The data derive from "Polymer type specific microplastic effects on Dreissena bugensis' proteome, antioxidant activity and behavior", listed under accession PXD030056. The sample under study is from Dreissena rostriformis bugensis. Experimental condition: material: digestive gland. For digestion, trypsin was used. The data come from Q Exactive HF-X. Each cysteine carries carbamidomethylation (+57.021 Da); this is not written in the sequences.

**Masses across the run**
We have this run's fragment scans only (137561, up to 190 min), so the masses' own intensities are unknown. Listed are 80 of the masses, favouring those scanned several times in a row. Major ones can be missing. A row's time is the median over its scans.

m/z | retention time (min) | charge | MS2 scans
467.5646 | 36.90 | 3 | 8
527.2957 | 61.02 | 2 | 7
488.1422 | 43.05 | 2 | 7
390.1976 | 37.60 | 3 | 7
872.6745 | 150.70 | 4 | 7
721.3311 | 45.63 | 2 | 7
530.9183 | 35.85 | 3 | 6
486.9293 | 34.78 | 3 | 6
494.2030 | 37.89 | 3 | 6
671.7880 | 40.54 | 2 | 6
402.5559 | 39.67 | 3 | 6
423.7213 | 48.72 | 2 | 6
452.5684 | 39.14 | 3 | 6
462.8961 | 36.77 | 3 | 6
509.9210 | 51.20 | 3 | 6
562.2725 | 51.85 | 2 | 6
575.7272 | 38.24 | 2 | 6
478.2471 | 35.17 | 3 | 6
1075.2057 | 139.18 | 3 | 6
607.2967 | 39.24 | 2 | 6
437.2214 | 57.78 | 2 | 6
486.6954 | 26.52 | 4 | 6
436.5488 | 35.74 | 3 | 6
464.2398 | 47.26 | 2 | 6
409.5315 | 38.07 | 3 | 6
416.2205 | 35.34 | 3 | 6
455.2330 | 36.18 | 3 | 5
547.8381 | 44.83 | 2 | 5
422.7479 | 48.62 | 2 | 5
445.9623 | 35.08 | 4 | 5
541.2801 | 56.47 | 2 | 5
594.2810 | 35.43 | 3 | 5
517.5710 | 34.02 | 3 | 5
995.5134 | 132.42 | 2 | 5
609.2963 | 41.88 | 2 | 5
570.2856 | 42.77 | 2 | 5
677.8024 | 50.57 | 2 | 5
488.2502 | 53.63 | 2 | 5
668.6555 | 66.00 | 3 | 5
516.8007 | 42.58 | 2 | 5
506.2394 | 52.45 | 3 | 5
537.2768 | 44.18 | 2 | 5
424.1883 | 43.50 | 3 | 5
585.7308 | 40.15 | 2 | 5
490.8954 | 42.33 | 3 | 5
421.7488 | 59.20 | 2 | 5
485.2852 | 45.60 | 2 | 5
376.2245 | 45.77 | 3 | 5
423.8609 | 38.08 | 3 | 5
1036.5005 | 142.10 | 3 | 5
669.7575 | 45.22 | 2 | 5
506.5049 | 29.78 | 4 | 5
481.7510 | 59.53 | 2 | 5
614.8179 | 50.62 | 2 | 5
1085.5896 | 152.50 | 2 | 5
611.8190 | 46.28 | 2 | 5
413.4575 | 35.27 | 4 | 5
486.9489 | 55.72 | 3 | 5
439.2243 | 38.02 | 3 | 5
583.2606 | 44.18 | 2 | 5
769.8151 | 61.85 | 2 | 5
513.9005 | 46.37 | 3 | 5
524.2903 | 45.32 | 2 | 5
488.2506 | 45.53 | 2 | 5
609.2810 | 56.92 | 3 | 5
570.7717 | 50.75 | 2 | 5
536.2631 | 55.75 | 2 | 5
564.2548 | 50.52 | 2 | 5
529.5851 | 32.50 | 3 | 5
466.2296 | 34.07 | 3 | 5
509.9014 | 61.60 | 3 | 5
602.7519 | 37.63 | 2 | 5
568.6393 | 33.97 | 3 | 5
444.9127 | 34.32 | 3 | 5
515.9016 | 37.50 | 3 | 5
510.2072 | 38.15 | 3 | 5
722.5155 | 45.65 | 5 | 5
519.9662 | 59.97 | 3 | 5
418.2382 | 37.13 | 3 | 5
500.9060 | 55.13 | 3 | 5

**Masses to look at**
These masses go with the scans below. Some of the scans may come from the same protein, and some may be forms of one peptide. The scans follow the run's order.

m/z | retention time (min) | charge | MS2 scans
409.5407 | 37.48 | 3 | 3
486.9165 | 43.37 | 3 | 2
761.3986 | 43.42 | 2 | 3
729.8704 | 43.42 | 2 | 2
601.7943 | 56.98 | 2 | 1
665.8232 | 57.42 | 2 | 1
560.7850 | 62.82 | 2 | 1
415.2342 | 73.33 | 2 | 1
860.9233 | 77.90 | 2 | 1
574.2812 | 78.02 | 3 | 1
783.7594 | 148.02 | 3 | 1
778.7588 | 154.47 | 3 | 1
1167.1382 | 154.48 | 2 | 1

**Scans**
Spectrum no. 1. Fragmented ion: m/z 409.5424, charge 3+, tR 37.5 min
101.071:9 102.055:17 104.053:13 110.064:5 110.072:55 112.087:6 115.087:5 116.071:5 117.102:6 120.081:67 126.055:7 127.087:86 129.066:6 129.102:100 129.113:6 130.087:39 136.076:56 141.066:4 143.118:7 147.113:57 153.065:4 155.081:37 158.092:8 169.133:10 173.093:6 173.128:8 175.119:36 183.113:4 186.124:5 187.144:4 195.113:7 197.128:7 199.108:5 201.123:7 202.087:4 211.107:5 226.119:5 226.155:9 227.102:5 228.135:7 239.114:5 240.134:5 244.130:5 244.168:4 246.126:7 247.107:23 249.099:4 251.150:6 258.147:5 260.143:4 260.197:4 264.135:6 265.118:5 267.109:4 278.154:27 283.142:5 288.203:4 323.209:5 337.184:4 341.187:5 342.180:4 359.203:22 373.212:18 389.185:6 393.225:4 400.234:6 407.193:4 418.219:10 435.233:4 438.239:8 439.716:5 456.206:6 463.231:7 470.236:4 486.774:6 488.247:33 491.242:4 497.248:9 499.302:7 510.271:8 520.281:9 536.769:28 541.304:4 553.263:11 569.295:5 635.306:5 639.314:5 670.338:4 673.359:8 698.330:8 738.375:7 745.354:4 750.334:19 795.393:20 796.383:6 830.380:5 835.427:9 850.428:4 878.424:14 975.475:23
Top hit: GPPPKDDMELK
Probability correct: 0.99
Protein: Uncharacterized protein (DPMN_088340, A0A9D4QX75, Dreissena polymorpha)
Labelled peaks: y1 (147.113); y2 (260.197); y4 (520.281); y5 (635.306); y6 (750.334); y7 (878.424); y7++ (439.716); y8 (975.475); y8++ (488.247); y9++ (536.769); b2 (155.081); y1-H2O (129.102); y1-NH3 (130.087); a2 (127.087); internal PPK (323.209); internal PKDD (456.206); internal PPKDD (553.263); E immonium (102.055); M immonium (104.053)

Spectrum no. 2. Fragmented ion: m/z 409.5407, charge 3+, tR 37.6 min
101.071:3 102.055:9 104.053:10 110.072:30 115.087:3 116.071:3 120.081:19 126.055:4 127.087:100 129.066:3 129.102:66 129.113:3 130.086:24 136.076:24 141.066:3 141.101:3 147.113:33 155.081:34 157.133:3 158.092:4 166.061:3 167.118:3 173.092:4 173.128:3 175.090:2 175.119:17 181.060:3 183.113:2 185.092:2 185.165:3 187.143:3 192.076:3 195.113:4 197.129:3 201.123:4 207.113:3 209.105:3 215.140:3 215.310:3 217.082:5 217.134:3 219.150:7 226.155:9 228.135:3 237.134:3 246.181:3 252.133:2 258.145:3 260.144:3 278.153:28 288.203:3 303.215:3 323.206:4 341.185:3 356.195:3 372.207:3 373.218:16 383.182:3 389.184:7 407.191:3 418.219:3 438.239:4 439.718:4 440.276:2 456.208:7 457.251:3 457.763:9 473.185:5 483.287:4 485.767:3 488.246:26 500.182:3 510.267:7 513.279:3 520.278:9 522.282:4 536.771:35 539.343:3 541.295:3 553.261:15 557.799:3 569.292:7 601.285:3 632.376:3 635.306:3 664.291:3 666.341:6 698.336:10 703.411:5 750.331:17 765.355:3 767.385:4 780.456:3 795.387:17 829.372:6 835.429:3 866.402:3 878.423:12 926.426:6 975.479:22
The same precursor as scan 1 and at about the same time. The peaks in common include scan 1's y4, y5, y6, y7, y7++, y8, y8++ and y9++.
Top hit: GPPPKDDMELK
Probability correct: 0.99
Protein: Uncharacterized protein (DPMN_088340, A0A9D4QX75, Dreissena polymorpha)
Labelled peaks: y1 (147.113); y4 (520.278); y5 (635.306); y6 (750.331); y7 (878.423); y7++ (439.718); y8 (975.479); y8++ (488.246); y9++ (536.771); b2 (155.081); b3 (252.133); y1-H2O (129.102); y1-NH3 (130.086); a2 (127.087); internal PPK (323.206); internal PKD (341.185); internal PKDD (456.208); internal PPKDD (553.261); E immonium (102.055); M immonium (104.053)

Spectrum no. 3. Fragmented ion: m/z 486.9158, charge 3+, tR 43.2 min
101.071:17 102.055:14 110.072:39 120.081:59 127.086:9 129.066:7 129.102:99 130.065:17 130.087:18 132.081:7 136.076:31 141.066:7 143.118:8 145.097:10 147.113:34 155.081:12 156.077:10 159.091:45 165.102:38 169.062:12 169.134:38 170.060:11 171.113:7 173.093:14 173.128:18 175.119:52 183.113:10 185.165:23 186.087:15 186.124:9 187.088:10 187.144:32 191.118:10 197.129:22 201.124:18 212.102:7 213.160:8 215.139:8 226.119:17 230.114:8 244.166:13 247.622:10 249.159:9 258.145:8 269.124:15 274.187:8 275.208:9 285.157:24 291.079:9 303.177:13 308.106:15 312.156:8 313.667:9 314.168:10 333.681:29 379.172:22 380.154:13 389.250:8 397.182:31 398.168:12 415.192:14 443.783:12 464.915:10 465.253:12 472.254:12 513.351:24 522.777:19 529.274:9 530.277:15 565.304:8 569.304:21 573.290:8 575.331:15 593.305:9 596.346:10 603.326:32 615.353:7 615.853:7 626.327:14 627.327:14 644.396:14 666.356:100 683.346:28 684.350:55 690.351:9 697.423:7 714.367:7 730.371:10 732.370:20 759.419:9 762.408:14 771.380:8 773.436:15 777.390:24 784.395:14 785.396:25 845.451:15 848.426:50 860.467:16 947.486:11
Top hit: QGGATPVASDWNKK
Probability correct: 0.99
Protein: Uncharacterized protein (DPMN_088340, A0A9D4QX75, Dreissena polymorpha)
Labelled peaks: y1 (147.113); y2 (275.208); y3 (389.250); y4 (575.331); y5 (690.351); y6 (777.390); y7 (848.426); y8 (947.486); y9++ (522.777); b2 (186.087); b5 (415.192); y1-H2O (129.102); y1-NH3 (130.087); b2-NH3 (169.062); b5-H2O (397.182); b5-NH3 (398.168); b7-H2O (593.305); a1 (101.071); internal GAT-H2O (212.102); internal GAT (230.114); internal VAS (258.145); W immonium (159.091)

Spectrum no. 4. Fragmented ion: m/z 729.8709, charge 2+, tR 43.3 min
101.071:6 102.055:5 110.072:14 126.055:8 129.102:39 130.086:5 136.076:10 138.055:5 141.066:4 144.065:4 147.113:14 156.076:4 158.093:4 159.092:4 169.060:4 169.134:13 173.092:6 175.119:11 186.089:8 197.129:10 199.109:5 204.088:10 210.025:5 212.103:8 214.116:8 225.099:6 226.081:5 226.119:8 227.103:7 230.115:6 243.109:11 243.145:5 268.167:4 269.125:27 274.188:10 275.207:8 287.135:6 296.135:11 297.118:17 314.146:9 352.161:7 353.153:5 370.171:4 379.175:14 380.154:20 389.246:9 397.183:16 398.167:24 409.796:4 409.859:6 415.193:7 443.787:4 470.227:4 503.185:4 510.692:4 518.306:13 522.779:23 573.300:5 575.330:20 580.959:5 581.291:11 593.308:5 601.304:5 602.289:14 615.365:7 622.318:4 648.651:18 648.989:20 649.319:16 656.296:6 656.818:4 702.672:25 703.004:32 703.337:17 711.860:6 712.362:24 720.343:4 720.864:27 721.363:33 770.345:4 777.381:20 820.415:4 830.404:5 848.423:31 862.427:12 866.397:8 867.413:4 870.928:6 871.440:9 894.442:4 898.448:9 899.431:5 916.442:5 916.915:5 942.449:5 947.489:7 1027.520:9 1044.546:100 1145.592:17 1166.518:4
The same neutral mass as scan 3, at another charge and at about the same time. Recurring here: that scan's y1, y2, y3, y4, y6, y7, y8 and y9++.
Top hit: QGGATPVASDWNKK
Probability correct: 0.99
Protein: Uncharacterized protein (DPMN_088340, A0A9D4QX75, Dreissena polymorpha)
Labelled peaks: y1 (147.113); y2 (275.207); y3 (389.246); y4 (575.330); y6 (777.381); y7 (848.423); y8 (947.489); y9 (1044.546); y9++ (522.779); y10 (1145.592); y10++ (573.300); b2 (186.089); b3 (243.109); b4 (314.146); b5 (415.193); b13++ (656.818); y1-H2O (129.102); y1-NH3 (130.086); y7-H2O (830.404); y9-NH3 (1027.520); b2-NH3 (169.060); b3-H2O (225.099); b3-NH3 (226.081); b4-H2O (296.135); b4-NH3 (297.118); b5-H2O (397.183); b5-NH3 (398.167); b7-H2O (593.308); b10-H2O (866.397); b12-H2O (1166.518); a1 (101.071); a2 (158.093); parent-H2O++ (720.864); parent-NH3++ (721.363); internal PV-CO (169.134); internal AT (173.092); internal PV (197.129); internal TP (199.109); internal GAT-H2O (212.103); internal GAT (230.115); internal NK (243.145); internal PVA (268.167); internal GGAT (287.135); internal PVASD (470.227); internal SDWN (503.185); W immonium (159.092)

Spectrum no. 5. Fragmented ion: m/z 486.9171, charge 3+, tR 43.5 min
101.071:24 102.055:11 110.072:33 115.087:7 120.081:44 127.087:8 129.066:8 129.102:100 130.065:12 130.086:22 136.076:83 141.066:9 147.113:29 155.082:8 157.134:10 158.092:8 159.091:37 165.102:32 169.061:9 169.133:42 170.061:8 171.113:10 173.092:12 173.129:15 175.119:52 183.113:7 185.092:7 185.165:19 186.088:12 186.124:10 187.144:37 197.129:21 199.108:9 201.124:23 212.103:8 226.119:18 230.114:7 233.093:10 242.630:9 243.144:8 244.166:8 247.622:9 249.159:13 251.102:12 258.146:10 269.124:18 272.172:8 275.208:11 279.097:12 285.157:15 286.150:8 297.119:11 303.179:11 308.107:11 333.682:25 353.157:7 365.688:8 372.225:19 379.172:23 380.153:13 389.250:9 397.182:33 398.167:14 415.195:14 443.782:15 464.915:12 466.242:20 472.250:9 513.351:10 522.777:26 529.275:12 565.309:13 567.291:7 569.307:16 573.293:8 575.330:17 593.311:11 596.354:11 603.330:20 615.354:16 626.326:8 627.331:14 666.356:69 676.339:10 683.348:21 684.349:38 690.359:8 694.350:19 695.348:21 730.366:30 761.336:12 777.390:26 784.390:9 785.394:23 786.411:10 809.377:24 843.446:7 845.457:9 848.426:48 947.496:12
Same neutral mass as scan 4, at another charge and at about the same time. Shared peaks include that scan's y1, y2, y3, y4, y6, y7, y8 and y9++.
Top hit: QGGATPVASDWNKK
Probability correct: 0.99
Protein: Uncharacterized protein (DPMN_088340, A0A9D4QX75, Dreissena polymorpha)
Labelled peaks: y1 (147.113); y2 (275.208); y3 (389.250); y4 (575.330); y5 (690.359); y6 (777.390); y7 (848.426); y8 (947.496); y9++ (522.777); b2 (186.088); b5 (415.195); y1-H2O (129.102); y1-NH3 (130.086); y3-NH3 (372.225); b2-NH3 (169.061); b4-NH3 (297.119); b5-H2O (397.182); b5-NH3 (398.167); a1 (101.071); a2 (158.092); internal GAT-H2O (212.103); internal GAT (230.114); internal VAS (258.146); W immonium (159.091)

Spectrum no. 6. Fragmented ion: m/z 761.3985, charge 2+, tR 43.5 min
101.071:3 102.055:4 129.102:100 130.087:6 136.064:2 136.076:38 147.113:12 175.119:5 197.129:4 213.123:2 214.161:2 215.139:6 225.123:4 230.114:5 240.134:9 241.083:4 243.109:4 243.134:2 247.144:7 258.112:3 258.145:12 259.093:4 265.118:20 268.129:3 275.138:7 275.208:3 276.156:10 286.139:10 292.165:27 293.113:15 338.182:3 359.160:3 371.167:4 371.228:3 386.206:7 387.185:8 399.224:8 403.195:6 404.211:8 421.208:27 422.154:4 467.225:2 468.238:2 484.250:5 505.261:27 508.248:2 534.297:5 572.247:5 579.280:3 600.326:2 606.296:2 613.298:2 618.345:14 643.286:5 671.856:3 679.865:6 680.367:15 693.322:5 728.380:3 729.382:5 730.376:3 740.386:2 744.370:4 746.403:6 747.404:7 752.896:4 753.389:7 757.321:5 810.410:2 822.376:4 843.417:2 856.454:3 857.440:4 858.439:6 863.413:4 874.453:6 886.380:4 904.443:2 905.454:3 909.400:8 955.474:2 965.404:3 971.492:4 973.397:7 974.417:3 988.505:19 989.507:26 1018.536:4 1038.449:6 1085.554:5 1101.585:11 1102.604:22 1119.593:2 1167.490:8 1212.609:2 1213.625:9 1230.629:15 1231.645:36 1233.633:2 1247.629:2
Top hit: YKEINQQLTQEK
Probability correct: 0.99
Protein: Uncharacterized protein (DPMN_088340, A0A9D4QX75, Dreissena polymorpha)
Labelled peaks: y1 (147.113); y2 (276.156); y3 (404.211); y4 (505.261); y5 (618.345); y6 (746.403); y7 (874.453); y8 (988.505); y9 (1101.585); y10 (1230.629); y11++ (679.865); b2 (292.165); b3 (421.208); b4 (534.297); b7 (904.443); y1-H2O (129.102); y1-NH3 (130.087); y2-H2O (258.145); y3-H2O (386.206); y3-NH3 (387.185); y6-NH3 (729.382); y7-H2O (856.454); y7-NH3 (857.440); y10-H2O (1212.609); b2-NH3 (275.138); b3-H2O (403.195); internal NQQ (371.167); internal KEI (371.228); internal INQQ (484.250); Q immonium (101.071); E immonium (102.055); Y immonium (136.076)

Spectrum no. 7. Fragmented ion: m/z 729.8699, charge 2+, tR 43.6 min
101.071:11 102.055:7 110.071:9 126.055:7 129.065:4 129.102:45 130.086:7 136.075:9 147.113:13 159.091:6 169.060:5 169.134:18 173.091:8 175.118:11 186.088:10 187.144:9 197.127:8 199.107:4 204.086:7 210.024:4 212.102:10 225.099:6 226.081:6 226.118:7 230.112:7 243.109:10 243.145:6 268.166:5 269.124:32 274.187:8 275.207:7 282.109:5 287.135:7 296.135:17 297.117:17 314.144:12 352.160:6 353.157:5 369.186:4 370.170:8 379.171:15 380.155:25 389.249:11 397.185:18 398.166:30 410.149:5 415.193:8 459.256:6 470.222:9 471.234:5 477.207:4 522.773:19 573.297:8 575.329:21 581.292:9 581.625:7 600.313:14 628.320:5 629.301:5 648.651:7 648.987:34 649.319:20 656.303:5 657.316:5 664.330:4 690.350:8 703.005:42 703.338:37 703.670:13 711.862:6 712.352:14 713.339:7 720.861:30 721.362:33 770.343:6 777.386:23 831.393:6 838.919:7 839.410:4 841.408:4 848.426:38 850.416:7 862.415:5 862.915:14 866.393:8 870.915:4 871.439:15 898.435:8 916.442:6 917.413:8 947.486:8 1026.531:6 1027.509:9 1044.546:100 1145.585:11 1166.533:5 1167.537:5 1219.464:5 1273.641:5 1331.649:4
The same neutral mass as scan 3, in a different charge state and at about the same time. The peaks in common include scan 3's y2, y3, y4, y5, y6, y7, y8 and y9++.
Top hit: QGGATPVASDWNKK
Probability correct: 0.99
Protein: Uncharacterized protein (DPMN_088340, A0A9D4QX75, Dreissena polymorpha)
Labelled peaks: y1 (147.113); y2 (275.207); y3 (389.249); y4 (575.329); y5 (690.350); y6 (777.386); y7 (848.426); y8 (947.486); y9 (1044.546); y9++ (522.773); y10 (1145.585); y10++ (573.297); y12 (1273.641); b2 (186.088); b3 (243.109); b4 (314.144); b5 (415.193); y1-H2O (129.102); y1-NH3 (130.086); y7-NH3 (831.393); y9-H2O (1026.531); y9-NH3 (1027.509); y11-NH3++ (600.313); y12-H2O++ (628.320); y13-NH3++ (657.316); b2-NH3 (169.060); b3-H2O (225.099); b3-NH3 (226.081); b4-H2O (296.135); b4-NH3 (297.117); b5-H2O (397.185); b5-NH3 (398.166); b8-H2O (664.330); b10-H2O (866.393); b12-H2O (1166.533); a1 (101.071); parent-H2O++ (720.861); parent-NH3++ (721.362); internal GA (129.065); internal PV-CO (169.134); internal AT (173.091); internal PV (197.127); internal TP (199.107); internal GAT-H2O (212.102); internal GAT (230.112); internal NK (243.145); internal PVA (268.166); internal GGAT (287.135); internal PVASD (470.222); internal PVASDW (656.303); W immonium (159.091); b12-H2O M+1 (1167.537)

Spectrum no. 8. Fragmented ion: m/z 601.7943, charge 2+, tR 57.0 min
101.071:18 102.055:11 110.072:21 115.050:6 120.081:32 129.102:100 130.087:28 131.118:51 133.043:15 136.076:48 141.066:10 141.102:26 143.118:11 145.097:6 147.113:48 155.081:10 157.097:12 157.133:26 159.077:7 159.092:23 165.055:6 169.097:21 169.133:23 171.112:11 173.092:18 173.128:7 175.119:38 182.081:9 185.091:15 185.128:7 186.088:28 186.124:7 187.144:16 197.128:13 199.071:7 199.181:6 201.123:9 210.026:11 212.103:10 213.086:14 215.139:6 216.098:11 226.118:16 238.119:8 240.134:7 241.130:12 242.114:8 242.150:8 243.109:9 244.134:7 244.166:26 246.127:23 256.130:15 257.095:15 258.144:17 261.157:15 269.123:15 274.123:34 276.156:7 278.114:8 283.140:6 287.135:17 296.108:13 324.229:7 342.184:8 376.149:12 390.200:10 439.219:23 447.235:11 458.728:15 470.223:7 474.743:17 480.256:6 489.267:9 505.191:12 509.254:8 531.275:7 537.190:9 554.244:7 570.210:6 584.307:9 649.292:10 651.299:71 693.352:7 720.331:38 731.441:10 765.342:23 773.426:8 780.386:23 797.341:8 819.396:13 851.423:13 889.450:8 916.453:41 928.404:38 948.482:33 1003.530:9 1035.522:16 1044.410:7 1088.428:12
Top hit: GGATPVASDWNK
Probability correct: 0.99
Protein: Uncharacterized protein (DPMN_088340, A0A9D4QX75, Dreissena polymorpha)
Labelled peaks: y1 (147.113); y2 (261.157); y3 (447.235); y5 (649.292); y6 (720.331); y7 (819.396); y8 (916.453); y8++ (458.728); y9++ (509.254); b2 (115.050); b3 (186.088); b4 (287.135); y1-H2O (129.102); y1-NH3 (130.087); b4-H2O (269.123); W immonium (159.092)

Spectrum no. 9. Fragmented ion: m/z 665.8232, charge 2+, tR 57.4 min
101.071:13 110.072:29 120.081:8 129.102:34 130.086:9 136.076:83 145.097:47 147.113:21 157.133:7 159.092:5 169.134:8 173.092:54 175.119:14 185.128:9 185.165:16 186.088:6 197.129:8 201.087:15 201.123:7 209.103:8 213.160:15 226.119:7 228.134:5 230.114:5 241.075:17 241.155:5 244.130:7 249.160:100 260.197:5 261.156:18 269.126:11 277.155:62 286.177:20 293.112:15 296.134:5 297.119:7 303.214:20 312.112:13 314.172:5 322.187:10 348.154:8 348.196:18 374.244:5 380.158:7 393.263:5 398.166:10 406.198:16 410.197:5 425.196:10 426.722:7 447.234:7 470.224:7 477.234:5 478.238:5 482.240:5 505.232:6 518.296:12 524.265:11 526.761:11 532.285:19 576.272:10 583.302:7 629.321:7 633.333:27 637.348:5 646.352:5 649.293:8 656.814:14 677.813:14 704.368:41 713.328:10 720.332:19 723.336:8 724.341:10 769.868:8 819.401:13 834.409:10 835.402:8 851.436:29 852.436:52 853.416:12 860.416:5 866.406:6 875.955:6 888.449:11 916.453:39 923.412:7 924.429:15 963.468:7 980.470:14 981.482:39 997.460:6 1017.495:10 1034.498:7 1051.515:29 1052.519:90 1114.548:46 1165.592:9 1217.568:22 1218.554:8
Compared with scan 8, this peptide measures about 128.06 Da heavier. Recurring here: that scan's y1, y2, y3, y5, y6, y7 and y8.
Top hit: QGGATPVASDWNK
Probability correct: 0.90
Protein: Uncharacterized protein (DPMN_088340, A0A9D4QX75, Dreissena polymorpha)
Labelled peaks: y1 (147.113); y2 (261.156); y3 (447.234); y5 (649.293); y6 (720.332); y7 (819.401); y7++ (410.197); y8 (916.453); y9 (1017.495); b2 (186.088); y1-H2O (129.102); y1-NH3 (130.086); y2-NH3 (244.130); b4-H2O (296.134); b4-NH3 (297.119); b5-NH3 (398.166); b10-H2O (866.406); a1 (101.071); parent-H2O++ (656.814); W immonium (159.092)

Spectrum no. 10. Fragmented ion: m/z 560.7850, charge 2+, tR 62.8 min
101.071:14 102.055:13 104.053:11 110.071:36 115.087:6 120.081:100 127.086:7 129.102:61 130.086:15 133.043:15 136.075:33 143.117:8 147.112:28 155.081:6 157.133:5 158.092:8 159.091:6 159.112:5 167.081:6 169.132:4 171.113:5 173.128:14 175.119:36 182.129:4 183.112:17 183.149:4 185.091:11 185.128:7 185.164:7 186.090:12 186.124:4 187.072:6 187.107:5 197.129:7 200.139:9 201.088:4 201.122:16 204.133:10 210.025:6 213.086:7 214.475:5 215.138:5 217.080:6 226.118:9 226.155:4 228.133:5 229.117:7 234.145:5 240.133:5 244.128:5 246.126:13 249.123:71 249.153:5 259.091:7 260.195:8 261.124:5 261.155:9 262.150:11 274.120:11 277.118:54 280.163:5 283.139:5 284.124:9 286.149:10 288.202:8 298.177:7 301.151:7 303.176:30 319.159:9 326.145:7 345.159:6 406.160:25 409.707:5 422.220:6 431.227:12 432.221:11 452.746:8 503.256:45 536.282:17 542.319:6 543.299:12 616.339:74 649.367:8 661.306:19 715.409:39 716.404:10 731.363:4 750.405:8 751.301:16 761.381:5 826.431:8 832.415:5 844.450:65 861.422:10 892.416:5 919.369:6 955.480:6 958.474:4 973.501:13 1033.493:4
Top hit: FEEVIAEQR
Probability correct: 0.99
Protein: Uncharacterized protein (DPMN_088340, A0A9D4QX75, Dreissena polymorpha)
Labelled peaks: y1 (175.119); y2 (303.176); y3 (432.221); y4 (503.256); y5 (616.339); y6 (715.409); y7 (844.450); y8 (973.501); b2 (277.118); b3 (406.160); y1-NH3 (158.092); y2-NH3 (286.149); y8-H2O (955.480); a2 (249.123); internal IA-CO (157.133); internal IA (185.128); internal AE (201.088); internal EV-CO (201.122); internal EV (229.117); internal EE (259.091); Q immonium (101.071); E immonium (102.055); F immonium (120.081)

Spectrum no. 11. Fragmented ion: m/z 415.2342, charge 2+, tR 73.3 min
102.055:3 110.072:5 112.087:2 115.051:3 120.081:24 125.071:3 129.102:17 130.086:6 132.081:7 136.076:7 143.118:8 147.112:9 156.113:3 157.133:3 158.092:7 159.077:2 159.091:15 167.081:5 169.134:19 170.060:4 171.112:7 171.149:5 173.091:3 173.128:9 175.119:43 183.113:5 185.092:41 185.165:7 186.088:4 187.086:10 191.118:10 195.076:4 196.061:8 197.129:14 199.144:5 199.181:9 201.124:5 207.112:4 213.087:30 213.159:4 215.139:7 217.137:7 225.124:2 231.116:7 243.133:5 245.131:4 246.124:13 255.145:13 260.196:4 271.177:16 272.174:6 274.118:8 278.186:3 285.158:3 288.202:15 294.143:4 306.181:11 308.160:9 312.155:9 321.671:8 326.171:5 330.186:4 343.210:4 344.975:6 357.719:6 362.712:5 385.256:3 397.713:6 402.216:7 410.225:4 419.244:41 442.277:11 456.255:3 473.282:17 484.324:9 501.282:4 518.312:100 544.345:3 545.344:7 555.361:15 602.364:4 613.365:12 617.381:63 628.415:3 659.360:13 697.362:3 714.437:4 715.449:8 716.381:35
Top hit: DPVVMLR
Probability correct: 0.99
Protein: Uncharacterized protein (DPMN_088340, A0A9D4QX75, Dreissena polymorpha)
Labelled peaks: y1 (175.119); y2 (288.202); y3 (419.244); y4 (518.312); y5 (617.381); y6 (714.437); y6++ (357.719); b2 (213.087); b3 (312.155); y1-NH3 (158.092); y2-NH3 (271.177); y3-NH3 (402.216); y4-NH3 (501.282); b2-H2O (195.076); b3-H2O (294.143); a2 (185.092); internal PV-CO (169.134); internal VV-CO (171.149); internal PV (197.129); internal VV (199.144); internal ML-CO (217.137); internal VM (231.116); internal ML (245.131); internal VVM (330.186); R-NH3 immonium (112.087)

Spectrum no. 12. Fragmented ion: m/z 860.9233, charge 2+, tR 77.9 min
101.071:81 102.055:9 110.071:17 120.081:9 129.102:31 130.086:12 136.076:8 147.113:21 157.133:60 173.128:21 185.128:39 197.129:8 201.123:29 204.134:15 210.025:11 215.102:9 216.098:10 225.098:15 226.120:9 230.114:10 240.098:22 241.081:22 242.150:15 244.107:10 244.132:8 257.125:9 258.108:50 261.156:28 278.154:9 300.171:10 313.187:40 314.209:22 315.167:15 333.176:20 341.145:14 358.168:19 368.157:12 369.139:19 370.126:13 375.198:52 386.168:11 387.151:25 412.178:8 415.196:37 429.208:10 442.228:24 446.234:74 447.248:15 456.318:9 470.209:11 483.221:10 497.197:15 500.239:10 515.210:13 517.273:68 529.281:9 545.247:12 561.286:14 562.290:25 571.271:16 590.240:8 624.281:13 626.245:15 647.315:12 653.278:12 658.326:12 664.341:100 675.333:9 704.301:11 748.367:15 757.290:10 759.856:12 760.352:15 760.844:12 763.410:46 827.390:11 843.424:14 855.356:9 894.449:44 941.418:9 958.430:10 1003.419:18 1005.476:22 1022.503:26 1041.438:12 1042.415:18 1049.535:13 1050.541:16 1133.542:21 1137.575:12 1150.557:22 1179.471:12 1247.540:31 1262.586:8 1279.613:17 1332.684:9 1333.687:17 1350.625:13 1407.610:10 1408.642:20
Top hit: ALQEEQQMVFAANNK
Probability correct: 0.99
Protein: Uncharacterized protein (DPMN_088340, A0A9D4QX75, Dreissena polymorpha)
Labelled peaks: y1 (147.113); y2 (261.156); y3 (375.198); y4 (446.234); y5 (517.273); y6 (664.341); y7 (763.410); y8 (894.449); y9 (1022.503); y10 (1150.557); y11 (1279.613); y12 (1408.642); b2 (185.128); b3 (313.187); b4 (442.228); b5 (571.271); b7 (827.390); b8 (958.430); y1-H2O (129.102); y1-NH3 (130.086); y2-NH3 (244.132); y3-NH3 (358.168); y4-NH3 (429.208); y5-NH3 (500.239); y6-NH3 (647.315); y9-NH3 (1005.476); y10-NH3 (1133.542); y11-NH3 (1262.586); y13-H2O++ (759.856); y13-NH3++ (760.352); a2 (157.133); internal QE-CO (230.114); internal QE-H2O (240.098); internal LQ (242.150); internal QQ (257.125); internal QE (258.108); internal EQQ-H2O (368.157); internal QEE-H2O (369.139); internal EQQ (386.168); internal QEE (387.151); internal QEEQ (515.210); Q immonium (101.071); E immonium (102.055); F immonium (120.081)

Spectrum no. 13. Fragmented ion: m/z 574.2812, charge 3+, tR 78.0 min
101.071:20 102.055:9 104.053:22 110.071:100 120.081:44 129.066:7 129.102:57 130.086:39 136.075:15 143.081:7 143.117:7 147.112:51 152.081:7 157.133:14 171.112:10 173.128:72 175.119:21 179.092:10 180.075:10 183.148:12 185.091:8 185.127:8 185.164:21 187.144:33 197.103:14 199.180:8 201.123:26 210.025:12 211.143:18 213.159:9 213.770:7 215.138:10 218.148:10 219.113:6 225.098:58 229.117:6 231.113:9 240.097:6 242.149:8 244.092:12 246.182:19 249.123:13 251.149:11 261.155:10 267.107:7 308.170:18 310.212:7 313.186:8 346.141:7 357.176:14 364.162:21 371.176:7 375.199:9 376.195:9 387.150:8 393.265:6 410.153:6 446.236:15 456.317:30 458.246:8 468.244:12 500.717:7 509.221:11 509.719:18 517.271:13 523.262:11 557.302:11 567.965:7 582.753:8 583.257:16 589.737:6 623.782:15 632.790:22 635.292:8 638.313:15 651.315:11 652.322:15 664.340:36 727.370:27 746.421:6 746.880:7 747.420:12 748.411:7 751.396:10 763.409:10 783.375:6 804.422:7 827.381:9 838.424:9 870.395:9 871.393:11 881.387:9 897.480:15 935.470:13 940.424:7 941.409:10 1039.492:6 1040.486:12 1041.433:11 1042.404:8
The same neutral mass as scan 12, in a different charge state and at about the same time. Shared peaks include scan 12's b7, y1, y2, y3, y4, y5, y6 and y7.
Top hit: ALQEEQQMVFAANNK
Probability correct: 0.99
Protein: Uncharacterized protein (DPMN_088340, A0A9D4QX75, Dreissena polymorpha)
Labelled peaks: y1 (147.112); y2 (261.155); y3 (375.199); y4 (446.236); y5 (517.271); y6 (664.340); y7 (763.409); b2 (185.127); b3 (313.186); b7 (827.381); y1-H2O (129.102); y1-NH3 (130.086); b8-H2O (940.424); b8-NH3 (941.409); b9-H2O (1039.492); a2 (157.133); internal QEE (387.150); Q immonium (101.071); E immonium (102.055); M immonium (104.053); F immonium (120.081)

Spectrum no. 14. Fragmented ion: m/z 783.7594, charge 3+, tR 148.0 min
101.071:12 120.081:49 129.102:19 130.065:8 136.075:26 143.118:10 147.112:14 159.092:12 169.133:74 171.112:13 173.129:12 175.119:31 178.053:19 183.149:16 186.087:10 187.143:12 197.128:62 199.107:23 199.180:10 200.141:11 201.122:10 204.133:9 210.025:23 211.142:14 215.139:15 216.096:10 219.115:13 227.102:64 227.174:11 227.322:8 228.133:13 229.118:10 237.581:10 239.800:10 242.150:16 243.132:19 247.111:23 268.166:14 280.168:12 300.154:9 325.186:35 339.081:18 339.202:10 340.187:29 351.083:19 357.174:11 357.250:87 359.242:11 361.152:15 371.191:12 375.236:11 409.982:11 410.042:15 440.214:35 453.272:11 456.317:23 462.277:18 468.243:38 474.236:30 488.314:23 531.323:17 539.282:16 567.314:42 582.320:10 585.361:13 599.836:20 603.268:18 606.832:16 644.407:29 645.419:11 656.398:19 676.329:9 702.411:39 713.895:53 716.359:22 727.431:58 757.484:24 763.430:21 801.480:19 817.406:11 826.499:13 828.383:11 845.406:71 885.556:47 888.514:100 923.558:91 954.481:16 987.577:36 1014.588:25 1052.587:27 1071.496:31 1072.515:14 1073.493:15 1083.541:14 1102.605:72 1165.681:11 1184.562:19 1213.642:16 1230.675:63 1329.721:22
Top hit: M(+15.99)VNIELEPEIIEPVAAEVPLK
Probability correct: 0.99
Protein: Uncharacterized protein (DPMN_088340, A0A9D4QX75, Dreissena polymorpha)
Labelled peaks: y1 (147.112); y3 (357.250); y4 (456.317); y5 (585.361); y6 (656.398); y7 (727.431); y8 (826.499); y9 (923.558); y9++ (462.277); y10 (1052.587); y11 (1165.681); b2 (247.111); b3 (361.152); b4 (474.236); b6 (716.359); b7 (845.406); b9 (1071.496); y1-H2O (129.102); y9-H2O++ (453.272); b5-CH4SO (539.282); b7-NH3 (828.383); a2 (219.115); a7 (817.406); internal VAA (242.150); internal PVA (268.166); internal AEV (300.154); internal PVAA (339.202); internal LEP (340.187); internal NIE (357.174); internal VAAE (371.191); internal PVAAE (468.243); internal PVAAEV (567.314)

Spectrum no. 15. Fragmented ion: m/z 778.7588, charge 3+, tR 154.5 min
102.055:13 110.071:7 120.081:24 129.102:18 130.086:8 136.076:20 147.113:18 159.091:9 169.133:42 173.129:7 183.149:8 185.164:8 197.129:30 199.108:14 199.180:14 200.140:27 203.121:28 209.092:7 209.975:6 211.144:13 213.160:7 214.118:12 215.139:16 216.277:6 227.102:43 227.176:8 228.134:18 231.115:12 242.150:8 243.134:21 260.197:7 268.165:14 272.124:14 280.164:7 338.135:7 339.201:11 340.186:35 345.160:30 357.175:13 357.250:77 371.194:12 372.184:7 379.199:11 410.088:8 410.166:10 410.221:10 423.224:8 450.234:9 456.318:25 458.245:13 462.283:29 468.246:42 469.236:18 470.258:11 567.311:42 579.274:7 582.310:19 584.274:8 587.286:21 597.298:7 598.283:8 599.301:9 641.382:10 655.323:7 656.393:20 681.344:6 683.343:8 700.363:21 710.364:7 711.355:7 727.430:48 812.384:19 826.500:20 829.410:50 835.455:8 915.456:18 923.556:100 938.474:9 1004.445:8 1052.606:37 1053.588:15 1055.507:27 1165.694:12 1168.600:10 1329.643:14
Top hit: MVNIELEPEIIEPVAAEVPLK selected as M+1
Probability correct: 0.99
Protein: Uncharacterized protein (DPMN_088340, A0A9D4QX75, Dreissena polymorpha)
Labelled peaks: y1 (147.113); y2 (260.197); y3 (357.250); y4 (456.318); y6 (656.393); y7 (727.430); y8 (826.500); y9 (923.556); y9++ (462.283); y10 (1052.606); y11 (1165.694); b2 (231.115); b3 (345.160); b4 (458.245); b5 (587.286); b6 (700.363); b7 (829.410); b9 (1055.507); b10 (1168.600); y1-H2O (129.102); y1-NH3 (130.086); b6-NH3 (683.343); b7-NH3 (812.384); a2 (203.121); internal PV-CO (169.133); internal PL-CO (183.149); internal PV (197.129); internal EP-CO (199.108); internal II-CO (199.180); internal NI-CO (200.140); internal EP-H2O (209.092); internal PL (211.144); internal VN (214.118); internal IE-CO (215.139); internal EP (227.102); internal II (227.176); internal NI (228.134); internal VAA (242.150); internal IE (243.134); internal PVA (268.165); internal AAE (272.124); internal PVAA (339.201); internal LEP (340.186); internal NIE (357.175); internal VAAE (371.194); internal PVAAE (468.246); internal NIEL (470.258); internal PVAAEV (567.311); internal PEIIE (582.310); E immonium (102.055)

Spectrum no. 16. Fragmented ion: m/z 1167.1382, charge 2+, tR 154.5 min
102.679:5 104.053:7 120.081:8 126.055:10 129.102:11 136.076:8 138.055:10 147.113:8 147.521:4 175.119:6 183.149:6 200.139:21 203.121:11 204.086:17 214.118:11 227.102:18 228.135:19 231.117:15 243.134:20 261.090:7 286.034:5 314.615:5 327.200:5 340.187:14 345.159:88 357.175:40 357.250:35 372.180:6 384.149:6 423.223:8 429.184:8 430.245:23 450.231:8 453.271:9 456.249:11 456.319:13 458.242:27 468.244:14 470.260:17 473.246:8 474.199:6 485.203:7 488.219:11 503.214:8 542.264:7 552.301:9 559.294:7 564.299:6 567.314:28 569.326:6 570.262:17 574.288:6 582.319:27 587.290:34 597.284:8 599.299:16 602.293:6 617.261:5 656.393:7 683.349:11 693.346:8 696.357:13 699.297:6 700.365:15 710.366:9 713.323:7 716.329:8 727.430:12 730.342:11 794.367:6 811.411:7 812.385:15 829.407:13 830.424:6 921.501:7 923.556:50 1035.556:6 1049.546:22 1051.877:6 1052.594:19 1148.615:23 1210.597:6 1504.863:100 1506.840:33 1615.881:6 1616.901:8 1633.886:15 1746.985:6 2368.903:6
Against scan 14, the neutral mass is about 15.99 Da lighter. The peaks in common include that scan's y1, y3, y4, y6, y7, y9 and y10. Moved by the same mass: that scan's b2 to 231.117, b3 to 345.159, b4 to 458.242, b6 to 700.365, b7 to 829.407.
Top hit: MVNIELEPEIIEPVAAEVPLK
Probability correct: 0.99
Protein: Uncharacterized protein (DPMN_088340, A0A9D4QX75, Dreissena polymorpha)
Labelled peaks: y1 (147.113); y3 (357.250); y4 (456.319); y6 (656.393); y7 (727.430); y9 (923.556); y10 (1052.594); y14 (1504.863); y15 (1633.886); y16 (1746.985); b2 (231.117); b3 (345.159); b4 (458.242); b5 (587.290); b6 (700.365); b7 (829.407); y1-H2O (129.102); y10-NH3 (1035.556); y15-H2O (1615.881); y15-NH3 (1616.901); b5-NH3 (570.262); b6-NH3 (683.349); b7-H2O (811.411); b7-NH3 (812.385); a2 (203.121); a4 (430.245); a5 (559.294); internal NI-CO (200.139); internal VN (214.118); internal EP (227.102); internal NI (228.135); internal IE (243.134); internal VNI (327.200); internal LEP (340.187); internal NIE (357.175); internal PEII (453.271); internal PVAAE (468.244); internal NIEL (470.260); internal PVAAEV (567.314); M immonium (104.053)

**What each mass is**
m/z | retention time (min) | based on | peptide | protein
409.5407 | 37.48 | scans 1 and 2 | GPPPKDDMELK | Uncharacterized protein (A0A9D4QX75)
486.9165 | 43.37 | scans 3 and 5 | QGGATPVASDWNKK | Uncharacterized protein (A0A9D4QX75)
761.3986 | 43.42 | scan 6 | YKEINQQLTQEK | Uncharacterized protein (A0A9D4QX75)
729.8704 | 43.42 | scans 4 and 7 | QGGATPVASDWNKK | Uncharacterized protein (A0A9D4QX75)
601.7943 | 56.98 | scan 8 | GGATPVASDWNK | Uncharacterized protein (A0A9D4QX75)
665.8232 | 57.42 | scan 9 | QGGATPVASDWNK | Uncharacterized protein (A0A9D4QX75)
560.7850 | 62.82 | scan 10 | FEEVIAEQR | Uncharacterized protein (A0A9D4QX75)
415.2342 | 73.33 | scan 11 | DPVVMLR | Uncharacterized protein (A0A9D4QX75)
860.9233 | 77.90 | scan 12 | ALQEEQQMVFAANNK | Uncharacterized protein (A0A9D4QX75)
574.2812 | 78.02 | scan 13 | ALQEEQQMVFAANNK | Uncharacterized protein (A0A9D4QX75)
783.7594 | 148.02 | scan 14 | M(+15.99)VNIELEPEIIEPVAAEVPLK | Uncharacterized protein (A0A9D4QX75)
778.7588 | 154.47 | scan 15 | MVNIELEPEIIEPVAAEVPLK selected as M+1 | Uncharacterized protein (A0A9D4QX75)
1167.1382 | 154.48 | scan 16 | MVNIELEPEIIEPVAAEVPLK | Uncharacterized protein (A0A9D4QX75)

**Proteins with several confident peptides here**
- Scans 1, 2, 3, 4, 5, 6, 7, 8, 9, 10, 11, 12, 13, 14, 15 and 16: 9 peptides of Uncharacterized protein (DPMN_088340, A0A9D4QX75, Dreissena polymorpha). These scans cover residues 6-14, 72-92, 127-137, 213-226, 231-237 and 246-272 of its 955 residues.